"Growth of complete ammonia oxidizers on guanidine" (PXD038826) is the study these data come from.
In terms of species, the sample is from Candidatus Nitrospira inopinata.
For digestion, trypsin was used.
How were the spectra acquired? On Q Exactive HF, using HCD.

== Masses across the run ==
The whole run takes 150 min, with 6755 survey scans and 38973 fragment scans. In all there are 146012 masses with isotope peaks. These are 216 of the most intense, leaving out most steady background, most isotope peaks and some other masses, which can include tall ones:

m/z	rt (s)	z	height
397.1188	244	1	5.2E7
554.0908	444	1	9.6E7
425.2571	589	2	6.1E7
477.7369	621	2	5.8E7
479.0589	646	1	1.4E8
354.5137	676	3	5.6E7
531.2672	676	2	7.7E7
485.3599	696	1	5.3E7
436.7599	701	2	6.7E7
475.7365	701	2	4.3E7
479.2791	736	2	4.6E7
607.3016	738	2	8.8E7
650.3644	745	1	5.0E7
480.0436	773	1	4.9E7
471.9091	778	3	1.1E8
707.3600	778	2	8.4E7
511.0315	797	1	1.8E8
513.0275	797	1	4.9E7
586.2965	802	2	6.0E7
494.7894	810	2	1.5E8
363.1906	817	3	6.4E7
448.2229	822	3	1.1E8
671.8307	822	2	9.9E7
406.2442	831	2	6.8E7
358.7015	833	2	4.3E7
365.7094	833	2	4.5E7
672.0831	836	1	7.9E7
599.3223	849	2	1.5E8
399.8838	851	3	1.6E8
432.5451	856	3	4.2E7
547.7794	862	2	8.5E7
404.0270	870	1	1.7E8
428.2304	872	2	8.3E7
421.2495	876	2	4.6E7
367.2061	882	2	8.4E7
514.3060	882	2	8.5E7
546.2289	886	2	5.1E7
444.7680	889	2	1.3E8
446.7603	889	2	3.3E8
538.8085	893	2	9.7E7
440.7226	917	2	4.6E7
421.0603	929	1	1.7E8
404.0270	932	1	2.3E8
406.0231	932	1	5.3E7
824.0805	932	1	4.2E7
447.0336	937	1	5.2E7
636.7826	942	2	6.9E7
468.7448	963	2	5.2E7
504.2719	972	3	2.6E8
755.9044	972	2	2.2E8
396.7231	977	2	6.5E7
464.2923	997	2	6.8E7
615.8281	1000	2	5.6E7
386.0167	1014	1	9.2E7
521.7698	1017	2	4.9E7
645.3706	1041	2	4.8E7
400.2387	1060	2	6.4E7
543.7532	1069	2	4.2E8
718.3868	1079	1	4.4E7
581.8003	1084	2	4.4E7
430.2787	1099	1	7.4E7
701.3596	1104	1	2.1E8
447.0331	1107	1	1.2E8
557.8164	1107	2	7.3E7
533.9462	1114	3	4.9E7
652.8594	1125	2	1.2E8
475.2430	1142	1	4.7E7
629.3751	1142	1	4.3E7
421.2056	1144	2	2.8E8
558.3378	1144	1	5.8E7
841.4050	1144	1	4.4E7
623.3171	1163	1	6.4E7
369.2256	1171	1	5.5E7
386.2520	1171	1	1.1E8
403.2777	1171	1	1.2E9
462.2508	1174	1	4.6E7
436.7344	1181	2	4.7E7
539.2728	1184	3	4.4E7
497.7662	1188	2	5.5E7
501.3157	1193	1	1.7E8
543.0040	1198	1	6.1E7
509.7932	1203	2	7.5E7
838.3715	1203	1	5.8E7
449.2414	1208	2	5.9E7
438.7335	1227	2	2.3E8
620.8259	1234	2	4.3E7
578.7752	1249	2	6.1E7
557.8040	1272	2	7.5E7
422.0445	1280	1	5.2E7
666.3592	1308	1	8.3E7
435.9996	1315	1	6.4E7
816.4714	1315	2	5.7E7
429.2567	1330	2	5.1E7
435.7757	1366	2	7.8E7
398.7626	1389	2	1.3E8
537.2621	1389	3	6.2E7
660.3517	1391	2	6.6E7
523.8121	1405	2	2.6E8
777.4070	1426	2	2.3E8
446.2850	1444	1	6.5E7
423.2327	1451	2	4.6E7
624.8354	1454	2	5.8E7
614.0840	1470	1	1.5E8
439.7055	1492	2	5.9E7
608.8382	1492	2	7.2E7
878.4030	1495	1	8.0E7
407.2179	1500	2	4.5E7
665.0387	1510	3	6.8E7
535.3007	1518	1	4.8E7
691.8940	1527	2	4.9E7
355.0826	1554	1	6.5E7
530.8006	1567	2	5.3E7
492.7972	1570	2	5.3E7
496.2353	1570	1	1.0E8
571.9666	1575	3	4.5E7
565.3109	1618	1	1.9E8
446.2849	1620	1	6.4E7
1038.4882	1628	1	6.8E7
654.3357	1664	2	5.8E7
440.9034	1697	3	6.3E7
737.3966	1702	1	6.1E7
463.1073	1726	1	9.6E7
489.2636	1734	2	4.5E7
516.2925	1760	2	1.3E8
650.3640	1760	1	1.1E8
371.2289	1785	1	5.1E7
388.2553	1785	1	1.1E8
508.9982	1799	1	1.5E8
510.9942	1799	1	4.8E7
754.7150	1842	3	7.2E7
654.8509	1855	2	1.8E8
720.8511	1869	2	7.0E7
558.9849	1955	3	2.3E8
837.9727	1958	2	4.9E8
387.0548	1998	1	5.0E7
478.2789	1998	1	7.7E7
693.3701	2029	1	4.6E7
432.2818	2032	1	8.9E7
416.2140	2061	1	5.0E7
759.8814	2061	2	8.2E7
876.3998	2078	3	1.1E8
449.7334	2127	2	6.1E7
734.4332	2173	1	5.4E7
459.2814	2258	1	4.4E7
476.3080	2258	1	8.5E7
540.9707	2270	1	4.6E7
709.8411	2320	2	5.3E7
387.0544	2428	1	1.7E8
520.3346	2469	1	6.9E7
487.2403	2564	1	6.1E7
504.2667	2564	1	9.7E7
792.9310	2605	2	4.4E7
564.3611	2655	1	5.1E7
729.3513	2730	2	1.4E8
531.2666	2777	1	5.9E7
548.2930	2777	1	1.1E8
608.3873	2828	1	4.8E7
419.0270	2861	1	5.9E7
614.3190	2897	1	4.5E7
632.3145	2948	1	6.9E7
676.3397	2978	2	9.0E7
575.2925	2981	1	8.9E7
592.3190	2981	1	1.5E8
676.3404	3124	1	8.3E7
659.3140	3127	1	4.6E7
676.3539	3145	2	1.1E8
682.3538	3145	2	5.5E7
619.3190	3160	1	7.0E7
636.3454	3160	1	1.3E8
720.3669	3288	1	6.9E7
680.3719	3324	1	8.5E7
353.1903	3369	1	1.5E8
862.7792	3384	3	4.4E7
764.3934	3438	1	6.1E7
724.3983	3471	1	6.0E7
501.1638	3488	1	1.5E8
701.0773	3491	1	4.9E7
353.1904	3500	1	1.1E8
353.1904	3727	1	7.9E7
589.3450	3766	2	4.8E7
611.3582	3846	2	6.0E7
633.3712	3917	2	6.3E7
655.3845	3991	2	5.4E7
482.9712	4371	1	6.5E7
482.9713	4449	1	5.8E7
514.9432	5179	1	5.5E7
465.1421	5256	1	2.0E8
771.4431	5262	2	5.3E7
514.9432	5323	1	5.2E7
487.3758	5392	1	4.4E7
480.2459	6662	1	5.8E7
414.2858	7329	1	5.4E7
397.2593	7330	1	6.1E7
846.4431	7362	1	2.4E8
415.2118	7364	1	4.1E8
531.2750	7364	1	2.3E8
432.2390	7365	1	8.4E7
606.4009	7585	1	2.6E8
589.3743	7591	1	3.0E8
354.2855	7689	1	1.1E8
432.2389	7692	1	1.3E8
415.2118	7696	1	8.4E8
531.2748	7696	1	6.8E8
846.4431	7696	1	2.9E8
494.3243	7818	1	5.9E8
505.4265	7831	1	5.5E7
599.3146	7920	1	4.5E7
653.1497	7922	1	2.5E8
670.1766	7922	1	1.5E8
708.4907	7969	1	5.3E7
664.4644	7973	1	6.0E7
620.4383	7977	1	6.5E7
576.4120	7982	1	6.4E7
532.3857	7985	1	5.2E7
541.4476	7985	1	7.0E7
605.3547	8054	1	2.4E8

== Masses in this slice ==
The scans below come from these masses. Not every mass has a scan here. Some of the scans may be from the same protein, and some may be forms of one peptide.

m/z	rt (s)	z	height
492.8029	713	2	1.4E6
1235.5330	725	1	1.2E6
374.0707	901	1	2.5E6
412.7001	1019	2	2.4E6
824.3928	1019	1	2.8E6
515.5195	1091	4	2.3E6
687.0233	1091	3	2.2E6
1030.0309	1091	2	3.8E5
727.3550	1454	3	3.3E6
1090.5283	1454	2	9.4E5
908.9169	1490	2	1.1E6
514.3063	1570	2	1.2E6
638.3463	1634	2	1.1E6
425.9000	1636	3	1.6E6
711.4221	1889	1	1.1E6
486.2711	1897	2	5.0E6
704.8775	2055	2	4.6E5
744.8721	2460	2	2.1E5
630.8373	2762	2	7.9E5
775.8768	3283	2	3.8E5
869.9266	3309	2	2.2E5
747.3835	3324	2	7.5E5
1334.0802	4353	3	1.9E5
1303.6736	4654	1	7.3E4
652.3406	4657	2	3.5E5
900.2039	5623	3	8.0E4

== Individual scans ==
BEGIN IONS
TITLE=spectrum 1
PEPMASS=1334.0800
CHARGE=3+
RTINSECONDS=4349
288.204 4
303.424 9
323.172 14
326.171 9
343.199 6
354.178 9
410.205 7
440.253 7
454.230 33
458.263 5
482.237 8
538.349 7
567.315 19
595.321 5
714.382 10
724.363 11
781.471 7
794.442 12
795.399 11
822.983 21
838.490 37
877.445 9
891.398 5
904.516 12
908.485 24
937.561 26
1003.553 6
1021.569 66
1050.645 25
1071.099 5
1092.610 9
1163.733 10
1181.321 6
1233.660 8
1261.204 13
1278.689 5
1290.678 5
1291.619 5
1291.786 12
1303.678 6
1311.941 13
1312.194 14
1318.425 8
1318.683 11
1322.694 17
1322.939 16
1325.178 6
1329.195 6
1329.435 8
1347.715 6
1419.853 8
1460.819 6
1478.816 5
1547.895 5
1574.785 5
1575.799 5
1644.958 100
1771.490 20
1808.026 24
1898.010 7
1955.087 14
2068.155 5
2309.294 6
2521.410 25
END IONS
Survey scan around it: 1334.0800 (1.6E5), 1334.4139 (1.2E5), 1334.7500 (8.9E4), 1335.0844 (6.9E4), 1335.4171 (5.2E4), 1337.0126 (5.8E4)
Marked peaks:
y2+	288.204
y4+	538.349
y7+	781.471
y8+	838.490
y9+	937.561
y10+	1050.645
y11+	1163.733
y12+	1291.786
y13+	1419.853
y14+	1547.895
y15+	1644.958
y15++	822.983
y16+	1808.026
y16++	904.516
y17+	1955.087
y18+	2068.155
y20+	2309.294
y22+	2521.410
y22++	1261.204
y33++	1771.490
b5+	458.263
b16+	1478.816
b5-H2O+	440.253
b15-H2O+	1347.715
b16-H2O+	1460.819
PPQ internal	323.172
IPD internal	326.171
PQQ internal	354.178
PPQS internal	410.205
PDLQ internal	454.230
PQQQ internal	482.237
PDLQL internal	567.315
PQQQI internal	595.321
PDLQLF internal	714.382
Possible peptides:
  SIVGTPPQSGGTVALIPDLQLFYPQQQIIVGGSVHLLR with an M+1 precursor [highly likely]
From: Putative Outer membrane efflux protein (NITINOP_0491, A0A0S4KT17, Candidatus Nitrospira)

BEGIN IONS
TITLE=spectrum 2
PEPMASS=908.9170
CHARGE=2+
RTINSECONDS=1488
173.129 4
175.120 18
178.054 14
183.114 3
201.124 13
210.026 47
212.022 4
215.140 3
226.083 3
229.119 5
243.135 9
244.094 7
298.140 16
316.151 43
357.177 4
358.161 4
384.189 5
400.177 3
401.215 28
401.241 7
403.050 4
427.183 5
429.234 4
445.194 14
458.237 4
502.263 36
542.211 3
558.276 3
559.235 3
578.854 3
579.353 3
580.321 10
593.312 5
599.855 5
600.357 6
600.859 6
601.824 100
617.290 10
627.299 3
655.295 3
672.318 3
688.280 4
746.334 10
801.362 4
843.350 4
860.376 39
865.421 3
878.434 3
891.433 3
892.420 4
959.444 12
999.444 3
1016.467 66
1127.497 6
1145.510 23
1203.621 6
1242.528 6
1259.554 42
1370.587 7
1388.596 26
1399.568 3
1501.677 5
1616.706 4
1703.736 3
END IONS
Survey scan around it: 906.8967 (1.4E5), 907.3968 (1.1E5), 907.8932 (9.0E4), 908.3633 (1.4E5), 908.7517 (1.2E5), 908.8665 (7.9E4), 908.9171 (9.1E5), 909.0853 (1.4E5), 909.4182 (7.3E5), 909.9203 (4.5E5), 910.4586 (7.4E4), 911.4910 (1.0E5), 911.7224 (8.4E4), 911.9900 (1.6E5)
Marked peaks:
y1+	175.120
y3+	401.215
y4+	502.263
y5+	617.290
y6+	746.334
y7+	860.376
y8+	959.444
y9+	1016.467
y10+	1145.510
y11+	1259.554
y12+	1388.596
y13+	1501.677
y14+	1616.706
y15+	1703.736
b2+	201.124
b3+	316.151
b4+	429.234
b5+	558.276
b6+	672.318
b7+	801.362
y3-NH3+	384.189
y7-NH3+	843.350
y9-NH3+	999.444
y10-H2O+	1127.497
y11-NH3+	1242.528
y12-H2O+	1370.587
b2-H2O+	183.114
b3-H2O+	298.140
b6-NH3+	655.295
a2+	173.129
a4+	401.241
LE-CO internal	215.140
EN-H2O internal	226.083
DL internal	229.119
LE internal	243.135
EN internal	244.094
LEN internal	357.177
DLE internal	358.161
SDLE internal	445.194
Possible peptides:
  ISDLENEGVNEDTPER [almost certain]
From: Protein GrpE (grpE, A0A0S4KVW2, Candidatus Nitrospira)

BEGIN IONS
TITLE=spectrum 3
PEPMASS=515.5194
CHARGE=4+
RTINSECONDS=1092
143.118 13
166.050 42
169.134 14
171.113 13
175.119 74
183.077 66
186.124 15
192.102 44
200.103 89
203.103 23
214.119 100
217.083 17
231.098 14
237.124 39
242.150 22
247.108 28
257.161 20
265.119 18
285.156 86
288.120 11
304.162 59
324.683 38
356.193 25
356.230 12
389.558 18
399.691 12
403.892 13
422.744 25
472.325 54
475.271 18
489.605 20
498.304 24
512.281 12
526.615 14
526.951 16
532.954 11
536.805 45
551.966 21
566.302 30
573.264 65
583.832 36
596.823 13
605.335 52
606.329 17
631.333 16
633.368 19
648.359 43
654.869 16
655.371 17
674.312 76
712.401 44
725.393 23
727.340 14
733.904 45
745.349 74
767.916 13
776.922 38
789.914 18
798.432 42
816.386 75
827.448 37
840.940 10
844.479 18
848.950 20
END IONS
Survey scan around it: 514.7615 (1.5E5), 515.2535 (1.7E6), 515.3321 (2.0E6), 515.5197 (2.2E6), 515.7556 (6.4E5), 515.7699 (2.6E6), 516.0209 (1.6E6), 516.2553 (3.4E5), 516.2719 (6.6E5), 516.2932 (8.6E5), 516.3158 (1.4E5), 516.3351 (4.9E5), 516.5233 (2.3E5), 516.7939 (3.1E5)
Marked peaks:
y1+	175.119
y5+	648.359
y5++	324.683
y7+	844.479
y7++	422.744
y9++	536.805
y10++	605.335
y10+++	403.892
y11++	654.869
y13++	733.904
y13+++	489.605
y14++	798.432
y15++	848.950
y15+++	566.302
b2+	200.103
y5-NH3+	631.333
y7-NH3+	827.448
y10-NH3++	596.823
y13-NH3++	725.393
y14-NH3++	789.914
b2-NH3+	183.077
TEG internal	288.120
y11++ 13C	655.371
Possible peptides:
  AQYTEGTVHGK[Carbamyl]PVPGYRR [highly likely]
From: Glucose-6-phosphate 1-dehydrogenase (zwf, A0A0S4KSH0, Candidatus Nitrospira)

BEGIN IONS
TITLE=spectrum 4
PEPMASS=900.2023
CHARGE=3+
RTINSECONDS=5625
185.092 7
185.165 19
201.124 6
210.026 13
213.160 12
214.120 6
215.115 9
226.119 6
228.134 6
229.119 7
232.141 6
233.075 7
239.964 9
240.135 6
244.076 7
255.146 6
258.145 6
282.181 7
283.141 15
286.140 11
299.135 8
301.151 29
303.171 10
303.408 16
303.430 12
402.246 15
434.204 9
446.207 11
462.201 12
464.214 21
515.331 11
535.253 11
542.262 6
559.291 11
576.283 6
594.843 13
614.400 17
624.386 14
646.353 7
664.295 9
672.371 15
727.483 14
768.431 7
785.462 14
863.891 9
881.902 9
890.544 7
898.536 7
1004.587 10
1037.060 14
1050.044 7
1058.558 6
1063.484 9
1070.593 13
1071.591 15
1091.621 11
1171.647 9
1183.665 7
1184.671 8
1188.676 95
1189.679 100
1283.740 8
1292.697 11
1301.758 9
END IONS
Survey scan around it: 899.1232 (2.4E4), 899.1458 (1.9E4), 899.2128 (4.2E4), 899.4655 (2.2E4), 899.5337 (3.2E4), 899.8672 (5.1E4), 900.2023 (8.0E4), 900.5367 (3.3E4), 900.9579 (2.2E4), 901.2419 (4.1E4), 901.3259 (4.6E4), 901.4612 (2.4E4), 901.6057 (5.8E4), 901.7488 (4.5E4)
Marked peaks:
y2+	232.141
y4+	402.246
y5+	515.331
y6+	614.400
y7+	727.483
y8+	890.544
y9+	1004.587
y10+	1091.621
y11+	1188.676
y11++	594.843
y12+	1301.758
b2+	213.160
y2-NH3+	215.115
y11-NH3+	1171.647
y12-H2O+	1283.740
a2+	185.165
GLG internal	228.134
PAL internal	282.181
LDG internal	286.140
PSN internal	299.135
PSNY internal	462.201
PALYN internal	559.291
PALYNL internal	672.371
y11+ 13C	1189.679
Possible peptides:
  LVPALYNLLLDGLLPSNYIVLGLGR with an M+2 precursor [highly likely]
From: Glucose-6-phosphate 1-dehydrogenase (zwf, A0A0S4KSH0, Candidatus Nitrospira)

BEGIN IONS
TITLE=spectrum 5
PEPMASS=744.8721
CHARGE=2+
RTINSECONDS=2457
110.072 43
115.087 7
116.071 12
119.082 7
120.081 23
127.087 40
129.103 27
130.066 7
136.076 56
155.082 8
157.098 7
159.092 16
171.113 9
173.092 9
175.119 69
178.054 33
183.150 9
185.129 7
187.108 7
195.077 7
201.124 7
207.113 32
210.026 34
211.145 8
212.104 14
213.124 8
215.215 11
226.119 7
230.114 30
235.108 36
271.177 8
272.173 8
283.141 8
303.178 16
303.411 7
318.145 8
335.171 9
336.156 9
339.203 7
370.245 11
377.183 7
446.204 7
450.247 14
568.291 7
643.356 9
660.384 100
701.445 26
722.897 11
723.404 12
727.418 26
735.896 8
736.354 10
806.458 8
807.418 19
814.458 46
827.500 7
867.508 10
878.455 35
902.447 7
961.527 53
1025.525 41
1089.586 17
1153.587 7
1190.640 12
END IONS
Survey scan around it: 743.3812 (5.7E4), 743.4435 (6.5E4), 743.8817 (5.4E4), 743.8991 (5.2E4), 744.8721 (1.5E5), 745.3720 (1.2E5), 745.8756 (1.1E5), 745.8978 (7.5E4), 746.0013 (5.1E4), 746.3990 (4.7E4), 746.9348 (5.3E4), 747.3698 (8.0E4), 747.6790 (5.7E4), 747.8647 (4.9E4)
Marked peaks:
y1+	175.119
y2+	303.178
y3+	450.247
y5+	660.384
y6+	807.418
y7+	878.455
y8+	1025.525
y9+	1153.587
b2+	235.108
b3+	336.156
y5-NH3+	643.356
y7-CH4SO+	814.458
y8-CH4SO+	961.527
y9-CH4SO+	1089.586
y10-CH4SO+	1190.640
b3-H2O+	318.145
b4-H2O+	446.204
a2+	207.113
parent-NH3++	736.354
AT-H2O internal	155.082
AT internal	173.092
PL-CO internal	183.150
PL internal	211.145
TQ-H2O internal	212.104
TQ internal	230.114
TQF internal	377.183
immonium F	120.081
immonium Y	136.076
Possible peptides:
  YATQFAM[Oxidation]PLFQR [almost certain]
From: Putative Outer membrane efflux protein (NITINOP_0491, A0A0S4KT17, Candidatus Nitrospira)

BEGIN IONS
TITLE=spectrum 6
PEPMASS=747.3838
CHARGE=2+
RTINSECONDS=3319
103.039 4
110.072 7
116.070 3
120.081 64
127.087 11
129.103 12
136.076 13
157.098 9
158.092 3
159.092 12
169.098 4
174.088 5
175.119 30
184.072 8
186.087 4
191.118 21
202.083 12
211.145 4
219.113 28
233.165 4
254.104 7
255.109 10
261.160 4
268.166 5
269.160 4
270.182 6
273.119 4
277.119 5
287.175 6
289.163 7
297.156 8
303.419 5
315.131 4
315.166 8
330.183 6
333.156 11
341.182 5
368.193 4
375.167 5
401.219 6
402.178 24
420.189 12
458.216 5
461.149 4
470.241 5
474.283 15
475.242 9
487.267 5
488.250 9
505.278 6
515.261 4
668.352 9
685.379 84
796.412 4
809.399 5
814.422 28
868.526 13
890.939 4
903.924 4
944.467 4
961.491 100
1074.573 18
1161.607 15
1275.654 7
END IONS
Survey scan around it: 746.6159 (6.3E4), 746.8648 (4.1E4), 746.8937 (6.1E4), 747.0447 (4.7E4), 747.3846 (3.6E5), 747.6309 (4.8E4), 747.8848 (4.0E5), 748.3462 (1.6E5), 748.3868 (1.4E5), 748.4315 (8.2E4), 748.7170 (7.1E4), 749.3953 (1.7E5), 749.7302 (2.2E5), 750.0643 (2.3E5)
Marked peaks:
y1+	175.119
y2+	289.163
y3+	475.242
y5+	685.379
y6+	814.422
y7+	961.491
y8+	1074.573
y9+	1161.607
y10+	1275.654
b2+	219.113
b3+	333.156
b4+	420.189
y1-NH3+	158.092
y3-NH3+	458.216
y5-NH3+	668.352
y6-H2O+	796.412
y7-NH3+	944.467
b4-H2O+	402.178
b5-H2O+	515.261
a2+	191.118
NS-CO internal	174.088
NS-H2O internal	184.072
AN internal	186.087
NS internal	202.083
PI internal	211.145
IF-CO internal	233.165
ANS-H2O internal	255.109
IF internal	261.160
ANS internal	273.119
FE internal	277.119
NSI-H2O internal	297.156
NSI internal	315.166
immonium F	120.081
immonium W	159.092
Possible peptides:
  FANSIFEPIWNR [almost certain]
From: Glucose-6-phosphate 1-dehydrogenase (zwf, A0A0S4KSH0, Candidatus Nitrospira)

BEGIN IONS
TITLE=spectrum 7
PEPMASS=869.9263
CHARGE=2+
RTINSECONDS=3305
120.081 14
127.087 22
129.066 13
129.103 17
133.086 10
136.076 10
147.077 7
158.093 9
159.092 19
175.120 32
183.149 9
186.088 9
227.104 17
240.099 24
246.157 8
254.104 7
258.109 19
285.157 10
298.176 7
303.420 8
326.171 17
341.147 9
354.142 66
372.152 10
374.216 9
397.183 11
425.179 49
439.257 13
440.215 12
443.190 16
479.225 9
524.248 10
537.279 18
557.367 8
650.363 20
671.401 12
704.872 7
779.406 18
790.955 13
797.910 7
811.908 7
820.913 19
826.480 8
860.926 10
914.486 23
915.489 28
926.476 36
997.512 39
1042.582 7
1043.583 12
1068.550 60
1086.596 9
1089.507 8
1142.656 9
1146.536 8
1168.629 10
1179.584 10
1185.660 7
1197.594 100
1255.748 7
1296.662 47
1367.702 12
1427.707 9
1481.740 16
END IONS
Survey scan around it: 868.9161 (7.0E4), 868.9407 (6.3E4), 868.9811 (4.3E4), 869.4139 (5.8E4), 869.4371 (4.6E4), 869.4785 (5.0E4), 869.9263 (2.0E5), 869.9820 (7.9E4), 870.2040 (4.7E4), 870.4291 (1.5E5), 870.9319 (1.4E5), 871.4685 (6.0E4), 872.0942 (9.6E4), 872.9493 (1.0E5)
Marked peaks:
y1+	175.120
y2+	246.157
y3+	374.216
y4+	537.279
y5+	650.363
y6+	779.406
y7+	926.476
y8+	997.512
y9+	1068.550
y10+	1197.594
y11+	1296.662
y12+	1367.702
y13+	1481.740
b2+	258.109
b3+	372.152
b4+	443.190
y1-NH3+	158.093
y10-H2O+	1179.584
b2-H2O+	240.099
b3-H2O+	354.142
b4-H2O+	425.179
b5-H2O+	524.248
parent-H2O++	860.926
NA internal	186.088
NAV internal	285.157
immonium F	120.081
immonium Y	136.076
Possible peptides:
  EQNAVEAAFELYQAR [almost certain]
From: Putative Outer membrane efflux protein (NITINOP_0491, A0A0S4KT17, Candidatus Nitrospira)

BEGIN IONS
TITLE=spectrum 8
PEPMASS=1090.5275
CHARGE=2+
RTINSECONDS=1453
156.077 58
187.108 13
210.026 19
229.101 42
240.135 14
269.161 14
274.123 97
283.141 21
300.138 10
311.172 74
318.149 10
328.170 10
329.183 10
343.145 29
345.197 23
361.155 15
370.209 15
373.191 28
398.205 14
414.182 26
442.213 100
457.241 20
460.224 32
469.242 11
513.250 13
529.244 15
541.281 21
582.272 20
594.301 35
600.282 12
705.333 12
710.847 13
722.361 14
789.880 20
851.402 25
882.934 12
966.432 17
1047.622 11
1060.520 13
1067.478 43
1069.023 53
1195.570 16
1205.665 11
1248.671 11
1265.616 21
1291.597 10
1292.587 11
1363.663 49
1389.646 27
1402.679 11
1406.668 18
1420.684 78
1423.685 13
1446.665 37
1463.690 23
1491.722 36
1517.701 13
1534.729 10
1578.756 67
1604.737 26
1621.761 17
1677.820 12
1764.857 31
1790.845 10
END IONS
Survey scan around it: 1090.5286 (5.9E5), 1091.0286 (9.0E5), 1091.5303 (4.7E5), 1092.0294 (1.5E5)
Marked peaks: -
Possible peptides: not identified

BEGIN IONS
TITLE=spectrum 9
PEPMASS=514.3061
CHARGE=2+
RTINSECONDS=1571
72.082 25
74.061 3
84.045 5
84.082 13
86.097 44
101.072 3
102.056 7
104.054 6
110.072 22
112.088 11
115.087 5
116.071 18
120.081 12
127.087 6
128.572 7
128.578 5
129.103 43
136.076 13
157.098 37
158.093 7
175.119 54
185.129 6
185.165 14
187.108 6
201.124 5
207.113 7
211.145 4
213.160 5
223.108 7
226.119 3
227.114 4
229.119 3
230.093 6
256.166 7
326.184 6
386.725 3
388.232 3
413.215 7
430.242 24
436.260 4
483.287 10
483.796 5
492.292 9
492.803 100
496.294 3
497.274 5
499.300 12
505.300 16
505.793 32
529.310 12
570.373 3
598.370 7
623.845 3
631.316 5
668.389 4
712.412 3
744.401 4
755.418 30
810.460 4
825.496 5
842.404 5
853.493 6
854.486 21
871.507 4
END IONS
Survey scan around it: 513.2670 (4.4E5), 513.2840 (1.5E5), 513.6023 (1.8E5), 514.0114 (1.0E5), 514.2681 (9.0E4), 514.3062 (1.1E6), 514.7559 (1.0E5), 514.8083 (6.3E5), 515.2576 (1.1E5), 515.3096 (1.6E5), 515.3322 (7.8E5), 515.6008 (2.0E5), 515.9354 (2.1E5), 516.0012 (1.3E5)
Marked peaks:
y1+	175.119
y4+	430.242
y5+	529.310
y7++	386.725
y8+	871.507
y8++	436.260
b1+	157.098
b2+	256.166
b4+	499.300
b5+	598.370
b8+	853.493
y1-NH3+	158.093
y4-NH3+	413.215
y4-NH3++	207.113
y6-NH3+	668.389
y7-NH3+	755.418
y8-NH3+	854.486
a1+	129.103
a5+	570.373
a8+	825.496
parent-H2O++	505.300
parent-NH3++	505.793
VS internal	187.108
immonium V	72.082
immonium T	74.061
immonium L/I	86.097
immonium R-NH3	112.088
Possible peptides:
  [Carbamyl]-IVSRVPGTR [highly likely]
From: Glucose-6-phosphate 1-dehydrogenase (zwf, A0A0S4KSH0, Candidatus Nitrospira)

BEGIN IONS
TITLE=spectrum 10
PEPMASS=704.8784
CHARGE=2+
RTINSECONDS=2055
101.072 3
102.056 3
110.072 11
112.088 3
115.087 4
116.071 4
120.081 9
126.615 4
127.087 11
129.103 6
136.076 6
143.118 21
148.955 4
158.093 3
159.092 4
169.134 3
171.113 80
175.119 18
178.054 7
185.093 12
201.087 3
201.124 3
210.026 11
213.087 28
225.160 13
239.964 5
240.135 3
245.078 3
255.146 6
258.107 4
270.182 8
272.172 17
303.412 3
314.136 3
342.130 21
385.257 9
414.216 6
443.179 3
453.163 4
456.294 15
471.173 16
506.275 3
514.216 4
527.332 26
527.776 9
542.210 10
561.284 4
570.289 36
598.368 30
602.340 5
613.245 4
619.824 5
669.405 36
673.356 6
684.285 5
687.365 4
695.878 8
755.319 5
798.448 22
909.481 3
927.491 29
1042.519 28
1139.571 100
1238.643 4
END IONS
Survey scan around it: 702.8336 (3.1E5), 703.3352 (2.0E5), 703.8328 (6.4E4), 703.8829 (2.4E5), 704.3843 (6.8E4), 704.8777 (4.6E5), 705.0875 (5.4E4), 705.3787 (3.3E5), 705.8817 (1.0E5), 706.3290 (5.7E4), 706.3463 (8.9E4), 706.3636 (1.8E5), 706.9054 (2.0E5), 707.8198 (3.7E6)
Marked peaks:
y1+	175.119
y2+	272.172
y3+	385.257
y4+	456.294
y5+	527.332
y6+	598.368
y7+	669.405
y8+	798.448
y9+	927.491
y10+	1042.519
y11+	1139.571
y11++	570.289
y12+	1238.643
y12++	619.824
b2+	171.113
b3+	270.182
y1-NH3+	158.093
y2-NH3+	255.146
y9-H2O+	909.481
y11-H2O++	561.284
a2+	143.118
parent-H2O++	695.878
PD-CO internal	185.093
EA internal	201.087
PD internal	213.087
DE internal	245.078
PDE internal	342.130
PDEE internal	471.173
PDEEA internal	542.210
PDEEAA internal	613.245
immonium E	102.056
immonium R-NH3	112.088
Possible peptides:
  VAVPDEEAAAALPR [almost certain]
From: 4-hydroxy-3-methylbut-2-en-1-yl diphosphate synthase (flavodoxin) (ispG, A0A0S4KTB2, Candidatus Nitrospira)

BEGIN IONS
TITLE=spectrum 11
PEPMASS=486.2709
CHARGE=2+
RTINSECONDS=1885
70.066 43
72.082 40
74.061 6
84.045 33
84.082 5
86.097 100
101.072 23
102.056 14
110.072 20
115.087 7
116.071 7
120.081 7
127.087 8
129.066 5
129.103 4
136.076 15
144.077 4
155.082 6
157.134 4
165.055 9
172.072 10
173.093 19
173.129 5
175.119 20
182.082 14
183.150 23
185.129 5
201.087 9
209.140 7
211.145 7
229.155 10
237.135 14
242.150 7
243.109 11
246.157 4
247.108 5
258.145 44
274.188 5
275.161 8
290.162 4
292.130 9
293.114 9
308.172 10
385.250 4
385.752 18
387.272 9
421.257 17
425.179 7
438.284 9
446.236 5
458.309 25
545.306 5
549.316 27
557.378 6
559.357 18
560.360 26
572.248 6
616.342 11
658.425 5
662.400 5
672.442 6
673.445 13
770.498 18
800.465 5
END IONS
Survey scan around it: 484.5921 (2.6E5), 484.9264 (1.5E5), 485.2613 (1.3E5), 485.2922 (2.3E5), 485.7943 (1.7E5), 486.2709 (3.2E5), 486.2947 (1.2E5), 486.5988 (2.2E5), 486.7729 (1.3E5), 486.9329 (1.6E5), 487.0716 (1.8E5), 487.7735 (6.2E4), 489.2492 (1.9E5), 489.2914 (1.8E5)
Marked peaks:
y1+	175.119
y2+	246.157
y4+	446.236
y5+	545.306
y6+	616.342
b2+	243.109
a1+	101.072
AVA internal	242.150
immonium V	72.082
immonium E-H2O	84.045
immonium L/I	86.097
immonium E	102.056
Possible peptides:
  QNLAVAEAR [more likely than not]
From: Putative Outer membrane efflux protein (NITINOP_0491, A0A0S4KT17, Candidatus Nitrospira), if the peptide is right

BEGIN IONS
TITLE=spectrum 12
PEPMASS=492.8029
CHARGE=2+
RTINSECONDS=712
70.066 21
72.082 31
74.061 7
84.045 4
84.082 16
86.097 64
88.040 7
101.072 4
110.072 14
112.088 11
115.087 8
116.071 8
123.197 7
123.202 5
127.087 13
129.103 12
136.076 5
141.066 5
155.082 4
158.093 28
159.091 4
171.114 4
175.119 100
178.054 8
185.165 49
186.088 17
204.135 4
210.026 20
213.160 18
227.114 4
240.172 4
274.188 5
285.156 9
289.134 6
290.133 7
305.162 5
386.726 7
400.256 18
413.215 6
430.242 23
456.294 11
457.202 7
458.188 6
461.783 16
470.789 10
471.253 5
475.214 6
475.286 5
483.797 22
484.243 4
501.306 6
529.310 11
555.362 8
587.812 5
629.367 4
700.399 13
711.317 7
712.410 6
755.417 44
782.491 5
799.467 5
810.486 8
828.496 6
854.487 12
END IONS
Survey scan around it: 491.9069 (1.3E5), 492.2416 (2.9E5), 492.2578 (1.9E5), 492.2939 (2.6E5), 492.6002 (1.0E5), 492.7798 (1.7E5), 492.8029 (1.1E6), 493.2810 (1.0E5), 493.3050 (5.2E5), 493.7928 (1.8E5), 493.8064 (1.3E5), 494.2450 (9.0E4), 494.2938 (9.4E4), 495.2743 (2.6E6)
Compared with scan 9, the neutral mass is about 43.01 Da lighter. Recurring here: scan 9's y1+, y4+, y5+ and y7++. Moved by the same mass: scan 9's b2+ to 213.160, b4+ to 456.294, b5+ to 555.362, b8+ to 810.486.
Marked peaks:
y1+	175.119
y4+	430.242
y5+	529.310
y7++	386.726
b2+	213.160
b4+	456.294
b5+	555.362
b8+	810.486
y1-NH3+	158.093
y4-NH3+	413.215
y7-NH3+	755.417
y8-NH3+	854.487
a2+	185.165
a8+	782.491
parent-H2O++	483.797
PG-CO internal	127.087
PG internal	155.082
immonium P	70.066
immonium V	72.082
immonium T	74.061
immonium L/I	86.097
immonium R-NH3	112.088
Possible peptides:
  IVSRVPGTR [highly likely]
From: Glucose-6-phosphate 1-dehydrogenase (zwf, A0A0S4KSH0, Candidatus Nitrospira)

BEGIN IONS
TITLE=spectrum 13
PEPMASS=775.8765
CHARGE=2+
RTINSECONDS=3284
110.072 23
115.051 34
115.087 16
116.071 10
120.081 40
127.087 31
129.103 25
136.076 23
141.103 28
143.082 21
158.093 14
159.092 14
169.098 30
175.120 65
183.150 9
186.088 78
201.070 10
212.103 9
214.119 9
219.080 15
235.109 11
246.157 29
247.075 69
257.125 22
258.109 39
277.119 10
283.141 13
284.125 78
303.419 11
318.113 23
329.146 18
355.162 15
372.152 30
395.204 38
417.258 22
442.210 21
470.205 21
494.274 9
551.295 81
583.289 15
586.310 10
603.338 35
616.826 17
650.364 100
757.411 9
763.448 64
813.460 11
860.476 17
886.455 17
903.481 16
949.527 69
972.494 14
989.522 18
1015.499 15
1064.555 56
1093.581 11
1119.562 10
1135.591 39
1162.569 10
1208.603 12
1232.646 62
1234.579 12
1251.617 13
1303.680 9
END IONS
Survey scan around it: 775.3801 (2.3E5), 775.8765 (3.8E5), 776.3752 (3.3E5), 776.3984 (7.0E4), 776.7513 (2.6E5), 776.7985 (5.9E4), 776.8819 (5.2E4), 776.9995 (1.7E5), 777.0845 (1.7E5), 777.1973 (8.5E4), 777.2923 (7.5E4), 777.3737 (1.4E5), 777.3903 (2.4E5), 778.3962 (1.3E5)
Marked peaks:
y1+	175.120
y3+	395.204
y4+	494.274
y5+	551.295
y6+	650.364
y7+	763.448
y8+	949.527
y9+	1064.555
y10+	1135.591
y11+	1232.646
y11++	616.826
y12+	1303.680
b2+	247.075
b3+	318.113
y1-NH3+	158.093
a2+	219.080
AP-CO internal	141.103
AP internal	169.098
GVG internal	214.119
DAP internal	284.125
DAPA internal	355.162
PADW internal	470.205
PADWI internal	583.289
immonium Y	136.076
immonium W	159.092
Possible peptides:
  MDAPADWIVGVGYR with an M+1 precursor [highly likely]
From: Putative Outer membrane efflux protein (NITINOP_0491, A0A0S4KT17, Candidatus Nitrospira)

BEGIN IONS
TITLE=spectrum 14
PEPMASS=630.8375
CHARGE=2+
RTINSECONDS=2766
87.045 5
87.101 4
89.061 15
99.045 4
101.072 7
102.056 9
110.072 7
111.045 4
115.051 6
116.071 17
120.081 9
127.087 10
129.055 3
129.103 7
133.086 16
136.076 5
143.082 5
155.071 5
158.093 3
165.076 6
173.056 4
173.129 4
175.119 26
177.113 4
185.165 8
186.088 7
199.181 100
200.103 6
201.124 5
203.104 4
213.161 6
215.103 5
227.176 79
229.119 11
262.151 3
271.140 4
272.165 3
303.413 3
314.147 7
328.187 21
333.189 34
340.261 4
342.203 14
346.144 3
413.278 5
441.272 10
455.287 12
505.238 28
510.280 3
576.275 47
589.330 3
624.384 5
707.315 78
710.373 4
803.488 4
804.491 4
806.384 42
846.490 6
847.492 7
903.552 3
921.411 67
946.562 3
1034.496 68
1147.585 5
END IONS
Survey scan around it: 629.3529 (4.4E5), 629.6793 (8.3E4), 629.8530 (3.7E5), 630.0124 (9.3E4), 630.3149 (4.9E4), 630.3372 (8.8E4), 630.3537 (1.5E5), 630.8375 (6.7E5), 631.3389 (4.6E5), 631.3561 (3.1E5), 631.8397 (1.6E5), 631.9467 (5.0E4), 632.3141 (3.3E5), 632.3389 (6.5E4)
Marked peaks:
y1+	175.119
y2+	262.151
y3+	333.189
y5+	505.238
y6+	576.275
y7+	707.315
y8+	806.384
y9+	921.411
y10+	1034.496
y11+	1147.585
b2+	227.176
b3+	340.261
b4+	455.287
y1-NH3+	158.093
a2+	199.181
GD internal	173.056
LD-CO internal	201.124
DV internal	215.103
LD internal	229.119
LDV internal	328.187
LLD internal	342.203
DVM internal	346.144
LLDV internal	441.272
Possible peptides:
  LLLDVMAGDASR [almost certain]
From: Glucose-6-phosphate 1-dehydrogenase (zwf, A0A0S4KSH0, Candidatus Nitrospira)

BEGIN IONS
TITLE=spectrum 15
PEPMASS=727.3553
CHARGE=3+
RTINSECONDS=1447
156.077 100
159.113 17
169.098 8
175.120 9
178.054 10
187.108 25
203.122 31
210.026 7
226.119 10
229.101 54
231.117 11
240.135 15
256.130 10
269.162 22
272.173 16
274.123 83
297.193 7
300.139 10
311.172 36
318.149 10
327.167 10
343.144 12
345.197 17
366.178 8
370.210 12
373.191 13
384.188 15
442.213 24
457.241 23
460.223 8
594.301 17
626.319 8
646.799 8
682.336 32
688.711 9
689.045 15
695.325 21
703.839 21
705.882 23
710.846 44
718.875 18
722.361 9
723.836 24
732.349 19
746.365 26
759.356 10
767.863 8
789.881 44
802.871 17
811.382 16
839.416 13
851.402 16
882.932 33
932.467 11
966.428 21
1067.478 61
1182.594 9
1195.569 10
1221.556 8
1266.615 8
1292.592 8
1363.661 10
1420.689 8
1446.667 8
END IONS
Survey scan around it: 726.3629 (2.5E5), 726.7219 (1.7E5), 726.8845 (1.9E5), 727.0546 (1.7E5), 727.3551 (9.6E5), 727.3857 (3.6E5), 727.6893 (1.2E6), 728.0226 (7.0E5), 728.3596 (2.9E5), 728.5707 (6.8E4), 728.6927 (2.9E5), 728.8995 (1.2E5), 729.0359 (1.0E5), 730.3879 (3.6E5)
Marked peaks: -
Possible peptides: no peptide assigned

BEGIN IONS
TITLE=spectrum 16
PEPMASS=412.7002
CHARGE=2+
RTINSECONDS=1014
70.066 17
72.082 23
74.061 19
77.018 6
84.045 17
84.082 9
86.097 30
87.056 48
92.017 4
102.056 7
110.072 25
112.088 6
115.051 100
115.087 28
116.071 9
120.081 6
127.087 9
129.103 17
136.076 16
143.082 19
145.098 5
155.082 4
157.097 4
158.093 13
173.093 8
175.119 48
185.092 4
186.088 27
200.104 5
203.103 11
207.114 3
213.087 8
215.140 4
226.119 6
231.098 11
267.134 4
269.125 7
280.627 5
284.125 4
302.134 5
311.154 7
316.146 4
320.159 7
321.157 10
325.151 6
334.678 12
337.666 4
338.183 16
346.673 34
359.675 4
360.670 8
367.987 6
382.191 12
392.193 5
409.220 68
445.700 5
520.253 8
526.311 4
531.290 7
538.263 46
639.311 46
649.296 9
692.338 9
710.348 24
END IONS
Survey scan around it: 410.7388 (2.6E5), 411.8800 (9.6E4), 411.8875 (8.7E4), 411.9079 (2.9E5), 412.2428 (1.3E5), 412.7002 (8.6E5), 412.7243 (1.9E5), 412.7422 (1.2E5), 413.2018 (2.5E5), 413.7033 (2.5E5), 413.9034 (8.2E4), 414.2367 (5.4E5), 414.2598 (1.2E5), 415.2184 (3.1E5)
Marked peaks:
y1+	175.119
y2+	338.183
y3+	409.220
y4+	538.263
y5+	639.311
y5++	320.159
y6+	710.348
b1+	115.051
b2+	186.088
y2-NH3+	321.157
y3-NH3+	392.193
y4-H2O+	520.253
y5-H2O++	311.154
y6-H2O+	692.338
y6-H2O++	346.673
b3-H2O+	269.125
a1+	87.056
a2+	158.093
AT-CO internal	145.098
AT-H2O internal	155.082
AT internal	173.093
TE-CO internal	203.103
TE-H2O internal	213.087
TE internal	231.098
ATE-H2O internal	284.125
ATE internal	302.134
immonium T	74.061
immonium E-H2O	84.045
immonium E	102.056
immonium R-NH3	112.088
immonium Y	136.076
Possible peptides:
  [Carbamyl]-AATEAYR [highly likely]
From: Putative Outer membrane efflux protein (NITINOP_0491, A0A0S4KT17, Candidatus Nitrospira)

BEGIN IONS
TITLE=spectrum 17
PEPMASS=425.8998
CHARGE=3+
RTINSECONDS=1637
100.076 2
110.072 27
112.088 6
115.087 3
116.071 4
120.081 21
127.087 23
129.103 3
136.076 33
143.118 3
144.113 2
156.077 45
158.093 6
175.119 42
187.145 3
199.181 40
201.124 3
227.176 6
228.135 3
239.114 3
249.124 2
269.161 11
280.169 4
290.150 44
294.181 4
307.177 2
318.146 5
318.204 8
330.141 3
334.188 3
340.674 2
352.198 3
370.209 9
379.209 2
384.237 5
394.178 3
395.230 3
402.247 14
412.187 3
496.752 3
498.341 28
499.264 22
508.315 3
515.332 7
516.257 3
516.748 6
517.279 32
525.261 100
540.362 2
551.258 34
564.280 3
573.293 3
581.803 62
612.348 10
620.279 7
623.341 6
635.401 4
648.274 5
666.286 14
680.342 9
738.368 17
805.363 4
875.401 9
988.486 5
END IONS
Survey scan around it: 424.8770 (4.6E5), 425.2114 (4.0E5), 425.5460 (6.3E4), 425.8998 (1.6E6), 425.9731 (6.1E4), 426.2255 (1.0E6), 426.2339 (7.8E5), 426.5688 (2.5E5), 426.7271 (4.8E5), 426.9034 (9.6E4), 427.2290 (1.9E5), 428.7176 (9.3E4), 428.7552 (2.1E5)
Marked peaks:
y1+	175.119
y2+	290.150
y5+	551.258
y6+	666.286
y9++	496.752
y10++	525.261
y11++	581.803
b2+	227.176
y1-NH3+	158.093
y3-NH3+	330.141
y6-H2O+	648.274
y7-NH3+	805.363
y10-H2O++	516.257
y10-NH3++	516.748
y11-NH3++	573.293
a2+	199.181
LGG internal	228.135
GGIR internal	384.237
immonium R-NH3	112.088
immonium F	120.081
Possible peptides:
  ILGGIRN[Deamidated]GFGDR [almost certain]
From: Putative Outer membrane efflux protein (NITINOP_0491, A0A0S4KT17, Candidatus Nitrospira)

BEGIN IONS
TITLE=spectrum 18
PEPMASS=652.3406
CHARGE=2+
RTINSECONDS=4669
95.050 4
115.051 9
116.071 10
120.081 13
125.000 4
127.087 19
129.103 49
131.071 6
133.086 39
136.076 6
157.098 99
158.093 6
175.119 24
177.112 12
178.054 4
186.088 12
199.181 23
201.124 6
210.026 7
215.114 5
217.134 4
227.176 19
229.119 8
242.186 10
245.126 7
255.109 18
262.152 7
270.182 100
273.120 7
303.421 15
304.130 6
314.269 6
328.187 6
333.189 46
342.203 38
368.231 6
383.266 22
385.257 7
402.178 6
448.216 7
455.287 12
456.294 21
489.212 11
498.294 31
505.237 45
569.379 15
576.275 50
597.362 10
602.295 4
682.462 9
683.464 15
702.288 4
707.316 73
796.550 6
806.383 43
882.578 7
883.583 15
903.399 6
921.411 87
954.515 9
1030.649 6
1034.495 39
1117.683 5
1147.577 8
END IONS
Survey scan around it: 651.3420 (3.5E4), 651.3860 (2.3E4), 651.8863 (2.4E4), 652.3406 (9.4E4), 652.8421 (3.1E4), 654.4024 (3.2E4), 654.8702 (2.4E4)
Relative to scan 14, this peptide measures about 43.01 Da heavier. Shared peaks include scan 14's y3+, y5+, y6+, y7+, y8+, y9+, y10+ and y11+. Shifted by that mass: scan 14's b2+ to 270.182, b3+ to 383.266, b4+ to 498.294.
Marked peaks:
y1+	175.119
y2+	262.152
y3+	333.189
y4+	448.216
y5+	505.237
y6+	576.275
y7+	707.316
y8+	806.383
y9+	921.411
y10+	1034.495
y11+	1147.577
b1+	157.098
b2+	270.182
b3+	383.266
b4+	498.294
b5+	597.362
y1-NH3+	158.093
y2-NH3+	245.126
y9-H2O+	903.399
a1+	129.103
a2+	242.186
LL-CO internal	199.181
LD-CO internal	201.124
LL internal	227.176
LD internal	229.119
LDV internal	328.187
LLD internal	342.203
Possible peptides:
  [Carbamyl]-LLLDVMAGDASR [highly likely]
From: Glucose-6-phosphate 1-dehydrogenase (zwf, A0A0S4KSH0, Candidatus Nitrospira)

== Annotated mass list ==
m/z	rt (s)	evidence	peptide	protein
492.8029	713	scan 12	IVSRVPGTR	zwf
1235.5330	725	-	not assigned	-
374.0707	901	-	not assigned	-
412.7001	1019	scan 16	[Carbamyl]-AATEAYR	Putative Outer membrane efflux protein (A0A0S4KT17)
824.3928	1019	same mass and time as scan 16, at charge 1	[Carbamyl]-AATEAYR	Putative Outer membrane efflux protein (A0A0S4KT17)
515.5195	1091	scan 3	AQYTEGTVHGK[Carbamyl]PVPGYRR	zwf
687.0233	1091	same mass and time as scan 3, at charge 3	AQYTEGTVHGK[Carbamyl]PVPGYRR	zwf
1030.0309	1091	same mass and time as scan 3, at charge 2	AQYTEGTVHGK[Carbamyl]PVPGYRR	zwf
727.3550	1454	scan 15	not assigned	-
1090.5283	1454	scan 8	not assigned	-
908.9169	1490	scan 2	ISDLENEGVNEDTPER	grpE
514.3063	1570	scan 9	[Carbamyl]-IVSRVPGTR	zwf
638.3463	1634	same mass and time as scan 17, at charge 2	ILGGIRN[Deamidated]GFGDR	Putative Outer membrane efflux protein (A0A0S4KT17)
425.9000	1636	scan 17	ILGGIRN[Deamidated]GFGDR	Putative Outer membrane efflux protein (A0A0S4KT17)
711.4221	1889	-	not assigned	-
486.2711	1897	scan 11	QNLAVAEAR (uncertain)	Putative Outer membrane efflux protein (A0A0S4KT17), if the peptide is right
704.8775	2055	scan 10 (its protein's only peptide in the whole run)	VAVPDEEAAAALPR	ispG (rests on one peptide)
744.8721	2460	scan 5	YATQFAM[Oxidation]PLFQR	Putative Outer membrane efflux protein (A0A0S4KT17)
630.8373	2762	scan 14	LLLDVMAGDASR	zwf
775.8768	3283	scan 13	MDAPADWIVGVGYR with an M+1 precursor	Putative Outer membrane efflux protein (A0A0S4KT17)
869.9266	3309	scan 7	EQNAVEAAFELYQAR	Putative Outer membrane efflux protein (A0A0S4KT17)
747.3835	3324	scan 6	FANSIFEPIWNR	zwf
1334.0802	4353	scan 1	SIVGTPPQSGGTVALIPDLQLFYPQQQIIVGGSVHLLR with an M+1 precursor	Putative Outer membrane efflux protein (A0A0S4KT17)
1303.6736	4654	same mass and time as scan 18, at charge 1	[Carbamyl]-LLLDVMAGDASR	zwf
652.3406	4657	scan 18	[Carbamyl]-LLLDVMAGDASR	zwf
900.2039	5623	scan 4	LVPALYNLLLDGLLPSNYIVLGLGR with an M+2 precursor	zwf

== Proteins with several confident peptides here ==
- Scans 1, 5, 7, 13, 16 and 17: 6 peptides of Putative Outer membrane efflux protein (NITINOP_0491, A0A0S4KT17, Candidatus Nitrospira). These scans cover residues 118-167, 355-380, 427-433 and 460-474 of its 521 residues. Scan 11 may belong here too.
- Scans 3, 4, 6, 9, 12, 14 and 18: 5 peptides of Glucose-6-phosphate 1-dehydrogenase (zwf, A0A0S4KSH0, Candidatus Nitrospira). These scans cover residues 43-67, 221-232, 315-332, 416-424 and 451-462 of its 518 residues.